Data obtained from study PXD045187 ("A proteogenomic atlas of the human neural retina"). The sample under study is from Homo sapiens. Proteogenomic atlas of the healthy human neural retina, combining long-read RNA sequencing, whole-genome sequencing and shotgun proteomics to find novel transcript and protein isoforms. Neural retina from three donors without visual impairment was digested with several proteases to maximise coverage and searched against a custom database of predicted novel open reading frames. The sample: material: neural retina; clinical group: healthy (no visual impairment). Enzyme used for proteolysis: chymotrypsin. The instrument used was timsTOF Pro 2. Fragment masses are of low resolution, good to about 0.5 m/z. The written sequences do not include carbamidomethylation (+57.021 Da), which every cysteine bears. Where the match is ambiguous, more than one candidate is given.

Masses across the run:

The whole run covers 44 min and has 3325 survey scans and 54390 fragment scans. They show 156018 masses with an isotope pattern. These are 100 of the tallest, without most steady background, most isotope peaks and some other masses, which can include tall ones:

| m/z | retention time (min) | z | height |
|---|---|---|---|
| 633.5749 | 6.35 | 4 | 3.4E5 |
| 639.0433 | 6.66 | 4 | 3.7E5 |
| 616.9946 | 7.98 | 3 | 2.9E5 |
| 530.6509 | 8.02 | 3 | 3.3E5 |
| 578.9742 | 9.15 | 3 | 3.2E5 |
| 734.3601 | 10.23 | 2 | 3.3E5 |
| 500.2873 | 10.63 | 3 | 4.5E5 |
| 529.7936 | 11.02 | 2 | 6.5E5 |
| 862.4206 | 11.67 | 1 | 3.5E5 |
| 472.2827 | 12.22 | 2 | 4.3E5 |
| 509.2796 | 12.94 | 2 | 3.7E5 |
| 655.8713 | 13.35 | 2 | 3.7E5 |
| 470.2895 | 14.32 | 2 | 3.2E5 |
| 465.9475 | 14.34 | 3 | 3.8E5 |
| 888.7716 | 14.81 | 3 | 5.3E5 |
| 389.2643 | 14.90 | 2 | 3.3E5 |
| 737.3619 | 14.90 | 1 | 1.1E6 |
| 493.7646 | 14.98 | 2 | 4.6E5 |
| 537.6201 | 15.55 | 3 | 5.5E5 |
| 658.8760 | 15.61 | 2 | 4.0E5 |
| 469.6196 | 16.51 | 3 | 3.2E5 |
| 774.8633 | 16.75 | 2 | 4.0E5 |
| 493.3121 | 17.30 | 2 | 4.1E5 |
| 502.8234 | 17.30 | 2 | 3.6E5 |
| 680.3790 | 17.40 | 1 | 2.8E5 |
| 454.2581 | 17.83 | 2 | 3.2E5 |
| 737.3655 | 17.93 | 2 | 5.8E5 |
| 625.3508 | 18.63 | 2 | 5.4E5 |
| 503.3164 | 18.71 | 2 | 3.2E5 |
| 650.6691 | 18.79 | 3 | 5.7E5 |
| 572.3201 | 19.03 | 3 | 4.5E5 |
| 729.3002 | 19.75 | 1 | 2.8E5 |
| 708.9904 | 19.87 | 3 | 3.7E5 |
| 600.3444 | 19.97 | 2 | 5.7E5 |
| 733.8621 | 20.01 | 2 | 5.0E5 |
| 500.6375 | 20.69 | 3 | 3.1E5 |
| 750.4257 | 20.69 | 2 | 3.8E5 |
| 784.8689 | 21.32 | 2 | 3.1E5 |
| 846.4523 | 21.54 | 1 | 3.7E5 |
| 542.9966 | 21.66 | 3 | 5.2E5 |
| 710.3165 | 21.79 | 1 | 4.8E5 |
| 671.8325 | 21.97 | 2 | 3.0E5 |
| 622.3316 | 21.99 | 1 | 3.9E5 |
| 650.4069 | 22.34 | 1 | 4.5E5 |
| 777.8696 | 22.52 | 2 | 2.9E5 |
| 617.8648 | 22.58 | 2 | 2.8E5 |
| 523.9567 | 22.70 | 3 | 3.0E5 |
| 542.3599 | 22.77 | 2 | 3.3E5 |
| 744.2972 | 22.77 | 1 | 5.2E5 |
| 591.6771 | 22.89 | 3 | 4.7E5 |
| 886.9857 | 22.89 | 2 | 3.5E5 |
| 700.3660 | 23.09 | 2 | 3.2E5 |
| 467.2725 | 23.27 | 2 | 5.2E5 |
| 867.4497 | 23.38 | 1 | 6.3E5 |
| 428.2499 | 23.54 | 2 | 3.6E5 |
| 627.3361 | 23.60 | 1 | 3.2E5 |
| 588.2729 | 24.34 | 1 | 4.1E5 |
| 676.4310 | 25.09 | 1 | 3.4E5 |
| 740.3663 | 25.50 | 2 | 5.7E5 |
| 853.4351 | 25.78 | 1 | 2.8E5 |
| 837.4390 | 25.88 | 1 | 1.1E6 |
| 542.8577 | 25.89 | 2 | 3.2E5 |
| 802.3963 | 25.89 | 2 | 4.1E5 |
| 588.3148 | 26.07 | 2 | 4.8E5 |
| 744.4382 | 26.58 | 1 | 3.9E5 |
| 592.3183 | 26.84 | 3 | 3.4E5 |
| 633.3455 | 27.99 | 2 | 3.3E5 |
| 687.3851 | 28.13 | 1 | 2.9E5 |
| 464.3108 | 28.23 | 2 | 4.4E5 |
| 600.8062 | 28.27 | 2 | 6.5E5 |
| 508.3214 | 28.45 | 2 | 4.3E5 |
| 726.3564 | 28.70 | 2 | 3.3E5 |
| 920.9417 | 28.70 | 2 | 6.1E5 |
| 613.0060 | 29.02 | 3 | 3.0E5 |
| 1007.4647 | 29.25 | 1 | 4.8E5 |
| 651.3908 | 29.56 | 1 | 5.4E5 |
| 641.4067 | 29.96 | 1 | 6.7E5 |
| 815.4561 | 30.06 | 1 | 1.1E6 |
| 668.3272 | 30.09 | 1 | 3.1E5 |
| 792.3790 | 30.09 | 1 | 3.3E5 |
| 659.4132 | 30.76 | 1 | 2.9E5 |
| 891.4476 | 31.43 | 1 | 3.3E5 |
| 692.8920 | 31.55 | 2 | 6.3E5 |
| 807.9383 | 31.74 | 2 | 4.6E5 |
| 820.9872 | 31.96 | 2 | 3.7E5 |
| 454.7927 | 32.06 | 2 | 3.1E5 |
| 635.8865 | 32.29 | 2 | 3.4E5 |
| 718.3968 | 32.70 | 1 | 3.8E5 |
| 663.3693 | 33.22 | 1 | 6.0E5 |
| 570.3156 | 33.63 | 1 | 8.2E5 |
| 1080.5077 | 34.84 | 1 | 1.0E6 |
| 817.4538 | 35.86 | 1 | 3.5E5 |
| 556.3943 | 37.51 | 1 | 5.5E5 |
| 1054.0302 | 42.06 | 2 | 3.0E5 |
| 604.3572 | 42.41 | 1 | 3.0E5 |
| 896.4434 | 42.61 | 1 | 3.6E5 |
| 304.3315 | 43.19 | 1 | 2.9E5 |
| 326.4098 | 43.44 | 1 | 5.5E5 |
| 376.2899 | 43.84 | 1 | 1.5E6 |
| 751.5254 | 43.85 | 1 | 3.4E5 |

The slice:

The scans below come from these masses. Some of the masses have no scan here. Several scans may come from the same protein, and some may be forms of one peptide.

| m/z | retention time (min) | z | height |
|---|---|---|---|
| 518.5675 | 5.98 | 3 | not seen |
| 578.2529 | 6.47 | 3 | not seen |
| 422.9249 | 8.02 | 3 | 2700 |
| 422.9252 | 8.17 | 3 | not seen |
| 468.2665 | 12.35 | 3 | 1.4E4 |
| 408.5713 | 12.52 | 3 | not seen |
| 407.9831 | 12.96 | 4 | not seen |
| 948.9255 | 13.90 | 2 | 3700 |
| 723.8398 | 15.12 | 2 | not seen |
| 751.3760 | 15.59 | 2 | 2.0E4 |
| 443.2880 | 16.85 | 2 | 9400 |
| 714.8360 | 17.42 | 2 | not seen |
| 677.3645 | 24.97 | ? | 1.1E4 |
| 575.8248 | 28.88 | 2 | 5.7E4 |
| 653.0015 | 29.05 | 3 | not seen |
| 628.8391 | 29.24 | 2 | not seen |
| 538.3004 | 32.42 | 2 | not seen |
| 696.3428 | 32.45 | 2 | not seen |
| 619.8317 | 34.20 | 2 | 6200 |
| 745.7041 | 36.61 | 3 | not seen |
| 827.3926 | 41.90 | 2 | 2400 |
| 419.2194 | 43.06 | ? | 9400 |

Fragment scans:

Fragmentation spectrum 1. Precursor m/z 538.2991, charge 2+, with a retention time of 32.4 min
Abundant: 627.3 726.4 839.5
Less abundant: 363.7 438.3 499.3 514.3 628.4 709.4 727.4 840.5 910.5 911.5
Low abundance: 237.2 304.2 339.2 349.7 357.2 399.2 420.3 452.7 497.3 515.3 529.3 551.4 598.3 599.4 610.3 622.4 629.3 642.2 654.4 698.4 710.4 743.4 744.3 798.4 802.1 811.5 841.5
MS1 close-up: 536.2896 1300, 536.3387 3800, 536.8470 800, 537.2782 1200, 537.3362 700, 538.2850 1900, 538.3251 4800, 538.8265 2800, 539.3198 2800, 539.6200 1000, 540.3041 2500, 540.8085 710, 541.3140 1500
Peak annotations:
237.2: y2
363.7: b6++
420.3: b7++
497.3: b4-NH3
514.3: b4
515.3: b4 iso1
529.3: precursor-H2O++
599.4: a5
610.3: b5-NH3
627.3: b5
628.4: b5 iso1
698.4: a6
709.4: b6-NH3
710.4: b6-NH3 iso1
726.4: b6
727.4: b6 iso1
811.5: a7
839.5: b7
840.5: b7 iso1
910.5: b8
911.5: b8 iso1
Top candidate: KCPQIVIAF
Reliability: 99%
Protein: Chromobox protein homolog 3 (CBX3, Q13185) (or a close relative)

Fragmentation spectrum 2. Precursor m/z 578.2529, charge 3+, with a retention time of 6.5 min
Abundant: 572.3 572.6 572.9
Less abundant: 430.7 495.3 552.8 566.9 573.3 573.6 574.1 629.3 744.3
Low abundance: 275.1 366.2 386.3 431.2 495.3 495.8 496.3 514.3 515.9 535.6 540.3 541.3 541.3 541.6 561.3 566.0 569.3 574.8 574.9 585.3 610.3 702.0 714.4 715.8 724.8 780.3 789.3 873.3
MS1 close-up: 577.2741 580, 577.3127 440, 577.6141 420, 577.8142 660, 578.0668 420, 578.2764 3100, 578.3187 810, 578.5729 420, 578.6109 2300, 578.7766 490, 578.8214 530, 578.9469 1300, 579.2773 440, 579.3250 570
Peak annotations:
366.2: y6++
430.7: y7++
495.3: y8++
514.3: b4
552.8: y9++
572.6: precursor-H2O+++
585.3: y5-NH3
610.3: y10++
629.3: b5
714.4: y6-NH3
724.8: y12++
744.3: b6
873.3: b7
Top candidate: QRNDDDEEEAARER
Reliability: 99%
Protein: Caldesmon (CALD1, Q05682)

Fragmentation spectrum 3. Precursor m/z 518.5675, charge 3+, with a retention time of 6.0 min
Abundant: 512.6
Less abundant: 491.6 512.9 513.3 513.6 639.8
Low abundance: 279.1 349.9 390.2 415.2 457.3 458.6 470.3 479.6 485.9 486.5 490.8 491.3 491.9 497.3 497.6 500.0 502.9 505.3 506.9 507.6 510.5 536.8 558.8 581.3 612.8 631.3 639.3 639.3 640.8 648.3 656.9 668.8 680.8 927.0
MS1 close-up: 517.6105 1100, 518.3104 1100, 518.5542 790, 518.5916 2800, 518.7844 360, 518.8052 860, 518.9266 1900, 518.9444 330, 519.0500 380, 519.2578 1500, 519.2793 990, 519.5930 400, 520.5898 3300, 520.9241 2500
Peak annotations: none made
Top candidate: no peptide assigned

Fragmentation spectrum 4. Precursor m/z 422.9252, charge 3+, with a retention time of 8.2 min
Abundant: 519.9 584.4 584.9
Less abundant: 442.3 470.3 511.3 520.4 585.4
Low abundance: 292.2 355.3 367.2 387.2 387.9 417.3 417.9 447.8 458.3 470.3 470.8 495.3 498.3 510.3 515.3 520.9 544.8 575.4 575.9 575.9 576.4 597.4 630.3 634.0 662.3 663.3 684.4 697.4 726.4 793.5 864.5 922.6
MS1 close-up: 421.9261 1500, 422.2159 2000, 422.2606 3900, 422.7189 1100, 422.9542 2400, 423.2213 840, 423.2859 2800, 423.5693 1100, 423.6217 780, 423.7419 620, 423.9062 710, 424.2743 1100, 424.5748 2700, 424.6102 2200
Peak annotations:
292.2: b5++
442.3: y4
470.3: y8++
511.3: b9++
519.9: y9++
575.4: y10-H2O++
584.4: y10++
684.4: y6
697.4: b6
922.6: b8
Top candidate: VEVVRNKPVAR
Reliability: 99%
Protein: DnaJ homolog subfamily B member 11 (DNAJB11, Q9UBS4)

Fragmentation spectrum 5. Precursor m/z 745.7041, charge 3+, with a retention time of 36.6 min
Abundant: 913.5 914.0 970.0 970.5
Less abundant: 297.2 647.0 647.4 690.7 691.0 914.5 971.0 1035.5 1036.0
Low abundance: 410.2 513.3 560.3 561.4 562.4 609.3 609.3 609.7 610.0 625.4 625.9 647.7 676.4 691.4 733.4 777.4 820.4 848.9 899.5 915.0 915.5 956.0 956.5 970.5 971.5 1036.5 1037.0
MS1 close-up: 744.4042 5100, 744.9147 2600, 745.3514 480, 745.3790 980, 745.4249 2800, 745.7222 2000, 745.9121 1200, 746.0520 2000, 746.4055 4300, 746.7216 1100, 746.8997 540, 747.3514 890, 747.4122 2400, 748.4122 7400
Peak annotations:
297.2: y2
410.2: y3
513.3: b5
561.4: b10++
625.4: b12++
647.0: b19+++
691.0: b20+++
733.4: b14++
820.4: b16++
848.9: b17++
913.5: b18++
970.0: b19++
1036.0: b20++
Top candidate: ARGLDPERIIGATDSSGELMF
Reliability: 99%
Protein: Chromobox protein homolog 3 (CBX3, Q13185)

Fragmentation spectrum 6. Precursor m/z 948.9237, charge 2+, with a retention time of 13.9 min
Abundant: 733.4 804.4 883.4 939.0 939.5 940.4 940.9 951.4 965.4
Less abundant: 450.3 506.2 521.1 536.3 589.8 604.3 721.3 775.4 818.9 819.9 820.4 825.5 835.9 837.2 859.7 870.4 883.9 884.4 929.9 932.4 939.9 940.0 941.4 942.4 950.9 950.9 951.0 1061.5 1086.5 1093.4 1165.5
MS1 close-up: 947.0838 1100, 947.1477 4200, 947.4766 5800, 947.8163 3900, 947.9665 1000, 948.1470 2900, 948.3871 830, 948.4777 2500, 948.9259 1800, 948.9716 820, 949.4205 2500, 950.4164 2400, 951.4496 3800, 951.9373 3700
Peak annotations:
536.3: y5
604.3: b5
721.3: y7
733.4: b6
775.4: b14++
804.4: b7
818.9: b15++
883.4: b16++ or y16-H2O++
932.4: b8
939.5: precursor-H2O++
965.4: y9
1061.5: b9
1093.4: y10
Top candidate: LNKM[Oxidation]TEAQEDGQSTSEL
Reliability: 99%
Protein: Endoplasmin (HSP90B1, P14625)

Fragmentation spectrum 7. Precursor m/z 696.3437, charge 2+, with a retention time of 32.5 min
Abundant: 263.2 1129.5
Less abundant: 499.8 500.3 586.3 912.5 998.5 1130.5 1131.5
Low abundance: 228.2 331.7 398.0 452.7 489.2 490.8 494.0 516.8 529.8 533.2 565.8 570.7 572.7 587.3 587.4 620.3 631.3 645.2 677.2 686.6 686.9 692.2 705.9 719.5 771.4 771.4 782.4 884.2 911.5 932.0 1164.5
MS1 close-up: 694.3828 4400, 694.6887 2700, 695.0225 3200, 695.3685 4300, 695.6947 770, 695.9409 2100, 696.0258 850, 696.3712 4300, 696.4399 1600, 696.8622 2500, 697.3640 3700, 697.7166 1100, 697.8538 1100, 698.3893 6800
Peak annotations:
228.2: b2
263.2: y2
499.8: b9++
586.3: b5
587.3: b5 iso1
782.4: b7
911.5: b8
998.5: b9
1129.5: b10
1130.5: b10 iso1
1164.5: y10
Top candidate: NIAMRPVESMPF
Reliability: 99%
Protein: Vascular endothelial zinc finger 1 (VEZF1, Q14119)

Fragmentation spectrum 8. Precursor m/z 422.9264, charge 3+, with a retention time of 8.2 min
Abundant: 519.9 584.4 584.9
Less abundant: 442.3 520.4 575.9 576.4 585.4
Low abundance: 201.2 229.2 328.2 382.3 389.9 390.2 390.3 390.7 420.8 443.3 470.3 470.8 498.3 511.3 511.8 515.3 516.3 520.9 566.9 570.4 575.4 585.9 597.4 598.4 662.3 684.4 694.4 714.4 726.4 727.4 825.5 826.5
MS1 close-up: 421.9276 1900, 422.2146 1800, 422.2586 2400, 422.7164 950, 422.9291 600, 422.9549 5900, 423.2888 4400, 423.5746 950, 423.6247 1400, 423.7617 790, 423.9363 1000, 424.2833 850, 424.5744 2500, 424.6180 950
The same precursor as scan 4 and at about the same time. Recurring here: scan 4's b9++, y4, y6, y8++, y9++ and y10++.
Peak annotations:
201.2: a2
420.8: y7++
442.3: y4
443.3: y4 iso1
470.3: y8++
511.3: b9++
519.9: y9++
570.4: y5
575.4: y10-H2O++
584.4: y10++
684.4: y6
825.5: b7
826.5: b7 iso1
Top candidate: VEVVRNKPVAR
Reliability: 99%
Protein: DnaJ homolog subfamily B member 11 (DNAJB11, Q9UBS4)

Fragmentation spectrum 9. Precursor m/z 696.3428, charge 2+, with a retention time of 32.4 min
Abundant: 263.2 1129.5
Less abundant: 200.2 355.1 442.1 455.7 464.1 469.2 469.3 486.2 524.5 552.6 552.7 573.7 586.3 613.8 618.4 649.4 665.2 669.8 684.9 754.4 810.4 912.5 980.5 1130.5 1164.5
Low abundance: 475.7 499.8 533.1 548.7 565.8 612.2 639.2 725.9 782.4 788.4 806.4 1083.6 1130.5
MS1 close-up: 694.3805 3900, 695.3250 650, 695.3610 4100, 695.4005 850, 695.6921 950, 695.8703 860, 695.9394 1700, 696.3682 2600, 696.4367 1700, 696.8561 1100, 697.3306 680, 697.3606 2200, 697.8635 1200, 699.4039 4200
Same precursor as scan 7 and at about the same time. Recurring here: scan 7's b5, b7, b9++, b10, y2 and y10.
Peak annotations:
200.2: a2
263.2: y2
499.8: b9++
586.3: b5
613.8: b11++
665.2: b6-H2O
754.4: a7
782.4: b7
788.4: y7-H2O
806.4: y7
980.5: b9-H2O
1129.5: b10
1130.5: b10 iso1
1164.5: y10
Top candidate: NIAMRPVESMPF
Reliability: 99%
Protein: Vascular endothelial zinc finger 1 (VEZF1, Q14119)

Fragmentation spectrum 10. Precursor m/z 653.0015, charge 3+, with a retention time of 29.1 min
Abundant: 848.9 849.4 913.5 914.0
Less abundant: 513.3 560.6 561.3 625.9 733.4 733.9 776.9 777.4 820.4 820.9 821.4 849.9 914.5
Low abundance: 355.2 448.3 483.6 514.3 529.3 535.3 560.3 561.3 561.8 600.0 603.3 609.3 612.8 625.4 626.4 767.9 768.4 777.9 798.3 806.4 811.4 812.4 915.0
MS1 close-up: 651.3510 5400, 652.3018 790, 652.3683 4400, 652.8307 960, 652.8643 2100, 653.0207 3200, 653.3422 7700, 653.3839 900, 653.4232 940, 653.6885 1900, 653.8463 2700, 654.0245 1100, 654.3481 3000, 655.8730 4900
Relative to scan 5, the neutral mass is about 278.11 Da lighter. Recurring here: scan 5's b5, b10++, b12++, b14++, b16++, b17++ and b18++.
Peak annotations:
448.3: b8++
513.3: b5
514.3: b5 iso1
561.3: b10++
625.4: b12++
733.4: b14++
767.9: b15-H2O++
776.9: b15++
811.4: b16-H2O++
820.4: b16++
848.9: b17++
913.5: b18++
Top candidate: ARGLDPERIIGATDSSGEL
Reliability: 99%
Protein: Chromobox protein homolog 3 (CBX3, Q13185)

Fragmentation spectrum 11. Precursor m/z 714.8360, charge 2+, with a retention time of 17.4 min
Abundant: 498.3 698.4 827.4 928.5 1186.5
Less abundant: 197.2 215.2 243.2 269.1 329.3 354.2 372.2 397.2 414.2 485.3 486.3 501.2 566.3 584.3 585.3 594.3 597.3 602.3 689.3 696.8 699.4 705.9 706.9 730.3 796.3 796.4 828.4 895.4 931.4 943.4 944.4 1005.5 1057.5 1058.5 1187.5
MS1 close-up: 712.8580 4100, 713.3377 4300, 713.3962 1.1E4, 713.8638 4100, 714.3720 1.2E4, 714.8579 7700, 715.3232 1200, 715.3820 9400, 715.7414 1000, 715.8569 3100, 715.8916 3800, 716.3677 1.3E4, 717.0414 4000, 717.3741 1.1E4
Peak annotations:
215.2: a2
243.2: b2
269.1: y2
354.2: b3-H2O
372.2: b3
397.2: y3
414.2: y7++
498.3: y4
501.2: b4
584.3: b5-H2O
585.3: b5-H2O iso1
597.3: y5
602.3: b5
698.4: y6
699.4: y6 iso1
705.9: precursor-H2O++
827.4: y7
828.4: y7 iso1
928.5: y8
931.4: b8
1057.5: y9
1186.5: y10
1187.5: y10 iso1
Top candidate: EIEETETVTKSY
Reliability: 99%
Protein: Caldesmon (CALD1, Q05682)

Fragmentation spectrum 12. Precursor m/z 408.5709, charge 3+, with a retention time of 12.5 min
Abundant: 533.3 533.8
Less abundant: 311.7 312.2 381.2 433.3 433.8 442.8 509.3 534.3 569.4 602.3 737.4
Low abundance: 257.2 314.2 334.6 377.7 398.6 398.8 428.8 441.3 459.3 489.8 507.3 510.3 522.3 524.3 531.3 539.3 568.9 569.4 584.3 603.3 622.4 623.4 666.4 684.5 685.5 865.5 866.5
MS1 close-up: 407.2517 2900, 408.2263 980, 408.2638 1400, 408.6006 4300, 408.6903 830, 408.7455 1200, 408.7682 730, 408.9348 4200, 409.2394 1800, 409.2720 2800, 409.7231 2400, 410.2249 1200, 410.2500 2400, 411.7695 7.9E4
Peak annotations:
311.7: y5++
381.2: y3
433.3: y7++
489.8: y8++
509.3: y4
510.3: y4 iso1
524.3: y9-H2O++
533.3: y9++
568.9: y10++
584.3: b6-H2O
602.3: b6
603.3: b6 iso1
622.4: y5
737.4: y6
865.5: y7
866.5: y7 iso1
Top candidate: SASIKDIKKAY
Reliability: 99%
Protein: DnaJ homolog subfamily B member 11 (DNAJB11, Q9UBS4)

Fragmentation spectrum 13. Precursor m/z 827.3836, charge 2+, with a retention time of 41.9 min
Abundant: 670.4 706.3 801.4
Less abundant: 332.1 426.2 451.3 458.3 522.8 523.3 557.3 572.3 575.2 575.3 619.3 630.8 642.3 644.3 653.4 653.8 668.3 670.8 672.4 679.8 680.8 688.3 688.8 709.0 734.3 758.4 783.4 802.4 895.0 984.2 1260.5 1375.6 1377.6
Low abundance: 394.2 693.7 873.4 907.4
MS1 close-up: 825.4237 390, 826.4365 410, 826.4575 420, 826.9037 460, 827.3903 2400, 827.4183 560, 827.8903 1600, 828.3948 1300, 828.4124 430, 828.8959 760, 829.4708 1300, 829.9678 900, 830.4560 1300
Peak annotations:
394.2: y3
523.3: y4
670.4: b7
783.4: b8-H2O
801.4: b8
802.4: b8 iso1
1260.5: b12
1375.6: b13
Top candidate: IIGADTVMNESEDLF
Reliability: 90%
Protein: Golgi reassembly-stacking protein 2 (GORASP2, Q9H8Y8)

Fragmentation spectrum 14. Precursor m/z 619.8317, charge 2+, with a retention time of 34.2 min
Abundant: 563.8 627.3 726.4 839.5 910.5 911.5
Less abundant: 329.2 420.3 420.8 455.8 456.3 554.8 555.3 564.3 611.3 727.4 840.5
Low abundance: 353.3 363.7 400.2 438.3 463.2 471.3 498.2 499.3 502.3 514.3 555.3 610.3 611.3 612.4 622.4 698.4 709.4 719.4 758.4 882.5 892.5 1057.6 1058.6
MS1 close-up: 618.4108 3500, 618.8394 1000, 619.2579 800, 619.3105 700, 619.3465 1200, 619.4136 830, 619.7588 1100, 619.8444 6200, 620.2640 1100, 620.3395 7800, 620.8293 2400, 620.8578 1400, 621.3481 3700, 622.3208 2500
Against scan 1, the neutral mass is about 163.07 Da heavier. The peaks in common include that scan's b4, b5, b6, b6++, b7, b7++ and b8. Moved by the same mass: that scan's y2 to 400.2 (y3 here).
Peak annotations:
329.2: y2
363.7: b6++
400.2: y3
420.3: b7++
455.8: b8++
514.3: b4
610.3: b5-NH3
612.4: y5
627.3: b5
698.4: a6
709.4: b6-NH3
726.4: b6
727.4: b6 iso1
839.5: b7
840.5: b7 iso1
882.5: a8
892.5: b8-H2O
910.5: b8
911.5: b8 iso1
1057.6: b9
Top candidate: KCPQIVIAFY
Reliability: 99%
Protein: Chromobox protein homolog 3 (CBX3, Q13185) (or a close relative)

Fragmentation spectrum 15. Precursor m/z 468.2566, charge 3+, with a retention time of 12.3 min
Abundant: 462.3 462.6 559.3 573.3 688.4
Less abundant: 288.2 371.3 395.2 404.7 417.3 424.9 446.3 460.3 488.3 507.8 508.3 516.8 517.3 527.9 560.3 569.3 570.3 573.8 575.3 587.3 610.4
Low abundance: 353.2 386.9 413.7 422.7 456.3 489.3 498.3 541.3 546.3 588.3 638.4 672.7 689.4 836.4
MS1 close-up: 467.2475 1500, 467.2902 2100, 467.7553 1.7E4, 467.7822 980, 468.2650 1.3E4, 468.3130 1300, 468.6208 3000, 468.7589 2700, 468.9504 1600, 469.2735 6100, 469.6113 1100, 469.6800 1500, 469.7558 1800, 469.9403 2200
Peak annotations:
288.2: y2
353.2: b3-H2O
371.3: b3
413.7: b7-H2O++
417.3: y3
422.7: b7++
462.3: precursor-H2O+++
488.3: y4
489.3: y4 iso1
516.8: y9++
541.3: y5-H2O
559.3: y5
560.3: y5 iso1
569.3: b5-H2O
570.3: b5-NH3
573.3: y10++
587.3: b5
588.3: b5 iso1
688.4: y6
689.4: y6 iso1
Top candidate: EKITDKEAAERL
Reliability: 99%
Protein: Regulation of nuclear pre-mRNA domain-containing protein 1B (RPRD1B, Q9NQG5)

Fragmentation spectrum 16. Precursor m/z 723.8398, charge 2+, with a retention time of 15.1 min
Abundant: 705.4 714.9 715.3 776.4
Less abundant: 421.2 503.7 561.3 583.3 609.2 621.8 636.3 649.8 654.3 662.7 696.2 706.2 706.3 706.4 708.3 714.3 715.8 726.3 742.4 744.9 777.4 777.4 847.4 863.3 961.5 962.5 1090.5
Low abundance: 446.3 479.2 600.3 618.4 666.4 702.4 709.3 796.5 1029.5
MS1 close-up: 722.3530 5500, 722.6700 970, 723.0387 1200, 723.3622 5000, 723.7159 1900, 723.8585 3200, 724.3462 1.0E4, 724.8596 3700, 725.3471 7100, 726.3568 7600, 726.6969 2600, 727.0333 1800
Peak annotations:
446.3: y4
561.3: y5
583.3: b5-NH3
600.3: b5
618.4: y6
654.3: b6-NH3
705.4: y7
706.2: y7 iso1
714.9: precursor-H2O++
742.4: b7
776.4: y8
777.4: y8 iso1
847.4: y9
961.5: y10
962.5: y10 iso1
1090.5: y11
Top candidate: QDLENAASGDATVR
Reliability: 99%
Protein: Regulation of nuclear pre-mRNA domain-containing protein 1B (RPRD1B, Q9NQG5)

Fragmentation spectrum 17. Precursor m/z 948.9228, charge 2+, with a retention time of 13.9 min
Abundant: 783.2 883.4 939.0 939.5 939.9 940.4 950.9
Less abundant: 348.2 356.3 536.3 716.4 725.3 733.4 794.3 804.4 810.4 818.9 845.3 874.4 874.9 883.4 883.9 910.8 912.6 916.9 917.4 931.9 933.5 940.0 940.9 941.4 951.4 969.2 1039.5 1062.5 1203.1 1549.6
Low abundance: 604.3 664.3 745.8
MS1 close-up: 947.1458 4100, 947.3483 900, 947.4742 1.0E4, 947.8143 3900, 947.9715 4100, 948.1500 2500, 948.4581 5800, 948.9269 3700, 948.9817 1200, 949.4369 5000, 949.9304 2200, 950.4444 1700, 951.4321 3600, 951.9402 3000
Same precursor as scan 6 and at about the same time. The peaks in common include that scan's b5, b6, b7, b15++ and y5.
Peak annotations:
348.2: y3
356.3: b3
536.3: y5
604.3: b5
664.3: y6
716.4: b6-NH3
733.4: b6
804.4: b7
818.9: b15++
883.4: b16++ or y16-H2O++
940.4: precursor-H2O++
1549.6: b14
Top candidate: LNKM[Oxidation]TEAQEDGQSTSEL
Reliability: 99%
Protein: Endoplasmin (HSP90B1, P14625)

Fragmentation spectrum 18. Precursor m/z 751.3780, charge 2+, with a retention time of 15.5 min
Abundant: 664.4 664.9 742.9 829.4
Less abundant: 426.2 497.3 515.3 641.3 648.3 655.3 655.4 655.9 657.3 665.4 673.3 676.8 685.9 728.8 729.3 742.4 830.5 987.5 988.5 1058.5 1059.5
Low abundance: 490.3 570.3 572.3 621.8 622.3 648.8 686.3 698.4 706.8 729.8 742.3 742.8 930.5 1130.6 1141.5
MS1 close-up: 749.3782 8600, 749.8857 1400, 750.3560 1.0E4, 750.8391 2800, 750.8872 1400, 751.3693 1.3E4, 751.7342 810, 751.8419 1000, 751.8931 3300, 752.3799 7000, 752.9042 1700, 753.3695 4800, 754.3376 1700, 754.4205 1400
Peak annotations:
426.2: b5-H2O
490.3: y5
497.3: b6-H2O
515.3: b6
572.3: b7
621.8: b13++
655.4: b8-H2O
657.3: b14++
664.4: y14++
673.3: b8
685.9: b15++
742.4: precursor-H2O++
829.4: y8
830.5: y8 iso1
930.5: y9
987.5: y10
988.5: y10 iso1
1058.5: y11
1059.5: y11 iso1
1141.5: b12
Top candidate: SSPTAAGTPNKETAGL
Reliability: 99%
Protein: Caldesmon (CALD1, Q05682)

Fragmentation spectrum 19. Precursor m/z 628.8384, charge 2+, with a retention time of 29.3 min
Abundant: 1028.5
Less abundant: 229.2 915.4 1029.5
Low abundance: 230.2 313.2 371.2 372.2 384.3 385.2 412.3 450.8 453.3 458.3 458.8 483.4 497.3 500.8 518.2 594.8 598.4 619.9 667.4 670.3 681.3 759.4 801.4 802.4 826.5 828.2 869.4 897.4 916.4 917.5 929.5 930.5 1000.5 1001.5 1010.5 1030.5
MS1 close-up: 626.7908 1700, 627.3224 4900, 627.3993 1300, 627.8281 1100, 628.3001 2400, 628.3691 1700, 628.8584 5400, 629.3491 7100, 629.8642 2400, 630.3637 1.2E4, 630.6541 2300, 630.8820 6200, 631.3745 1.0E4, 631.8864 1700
Peak annotations:
229.2: y2
384.3: b4
458.3: b9++
483.4: b5
598.4: b6
619.9: precursor-H2O++
667.4: b7-H2O
897.4: b9-H2O
915.4: b9
916.4: b9 iso1
1000.5: a10
1010.5: b10-H2O
1028.5: b10
1029.5: y10
1030.5: y10 iso1
Top candidate: VKGVVDSDDLPL
Reliability: 99%
Protein: Endoplasmin (HSP90B1, P14625)

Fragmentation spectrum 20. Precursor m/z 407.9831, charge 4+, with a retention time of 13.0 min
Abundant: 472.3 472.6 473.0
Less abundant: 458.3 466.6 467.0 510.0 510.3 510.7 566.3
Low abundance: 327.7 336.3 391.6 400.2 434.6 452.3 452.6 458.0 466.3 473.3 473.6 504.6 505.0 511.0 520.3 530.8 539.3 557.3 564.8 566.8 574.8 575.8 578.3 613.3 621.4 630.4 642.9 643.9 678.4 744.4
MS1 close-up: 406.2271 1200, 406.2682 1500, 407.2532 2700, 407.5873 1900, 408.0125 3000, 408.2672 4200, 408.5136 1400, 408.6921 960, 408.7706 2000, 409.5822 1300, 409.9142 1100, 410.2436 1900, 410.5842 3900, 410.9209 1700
Peak annotations: none made
Top candidate: unknown

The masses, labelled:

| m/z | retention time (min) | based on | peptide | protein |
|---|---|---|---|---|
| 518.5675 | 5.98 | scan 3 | no label | - |
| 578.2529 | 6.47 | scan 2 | QRNDDDEEEAARER | CALD1 |
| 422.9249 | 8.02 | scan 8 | VEVVRNKPVAR | DNAJB11 |
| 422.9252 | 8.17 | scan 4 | VEVVRNKPVAR | DNAJB11 |
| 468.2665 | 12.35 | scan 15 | EKITDKEAAERL | RPRD1B |
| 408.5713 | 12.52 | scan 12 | SASIKDIKKAY | DNAJB11 |
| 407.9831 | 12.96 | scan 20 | no label | - |
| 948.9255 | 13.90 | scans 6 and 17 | LNKM[Oxidation]TEAQEDGQSTSEL | HSP90B1 |
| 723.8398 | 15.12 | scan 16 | QDLENAASGDATVR | RPRD1B |
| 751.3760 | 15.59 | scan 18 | SSPTAAGTPNKETAGL | CALD1 |
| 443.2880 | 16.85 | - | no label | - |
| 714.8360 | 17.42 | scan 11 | EIEETETVTKSY | CALD1 |
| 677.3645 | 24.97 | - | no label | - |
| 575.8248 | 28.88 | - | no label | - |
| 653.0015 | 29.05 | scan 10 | ARGLDPERIIGATDSSGEL | CBX3 |
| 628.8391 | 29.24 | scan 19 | VKGVVDSDDLPL | HSP90B1 |
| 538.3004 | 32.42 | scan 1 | KCPQIVIAF | CBX3 (or a close relative) |
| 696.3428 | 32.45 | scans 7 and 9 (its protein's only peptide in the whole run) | NIAMRPVESMPF | VEZF1 (rests on one peptide) |
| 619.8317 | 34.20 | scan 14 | KCPQIVIAFY | CBX3 (or a close relative) |
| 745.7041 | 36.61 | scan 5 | ARGLDPERIIGATDSSGELMF | CBX3 |
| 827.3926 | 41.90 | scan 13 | IIGADTVMNESEDLF | GORASP2 |
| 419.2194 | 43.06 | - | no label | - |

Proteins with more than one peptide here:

- Scans 1, 5, 10 and 14: 4 peptides of Chromobox protein homolog 3 (CBX3, Q13185). These scans cover residues 118-138 and 159-168 of its 183 residues. 2 of the peptides could also come from a close relative.
- Scans 2, 11 and 18: 3 peptides of Caldesmon (CALD1, Q05682). These scans cover residues 28-41, 161-172 and 723-738 of its 793 residues.
- Scans 4, 8 and 12: 2 peptides of DnaJ homolog subfamily B member 11 (DNAJB11, Q9UBS4). These scans cover residues 35-45 and 151-161 of its 358 residues.
- Scans 6, 17 and 19: 2 peptides of Endoplasmin (HSP90B1, P14625). These scans cover residues 175-191 and 433-444 of its 803 residues.
- Scans 15 and 16: 2 peptides of Regulation of nuclear pre-mRNA domain-containing protein 1B (RPRD1B, Q9NQG5). These scans cover residues 185-198 and 215-226 of its 326 residues.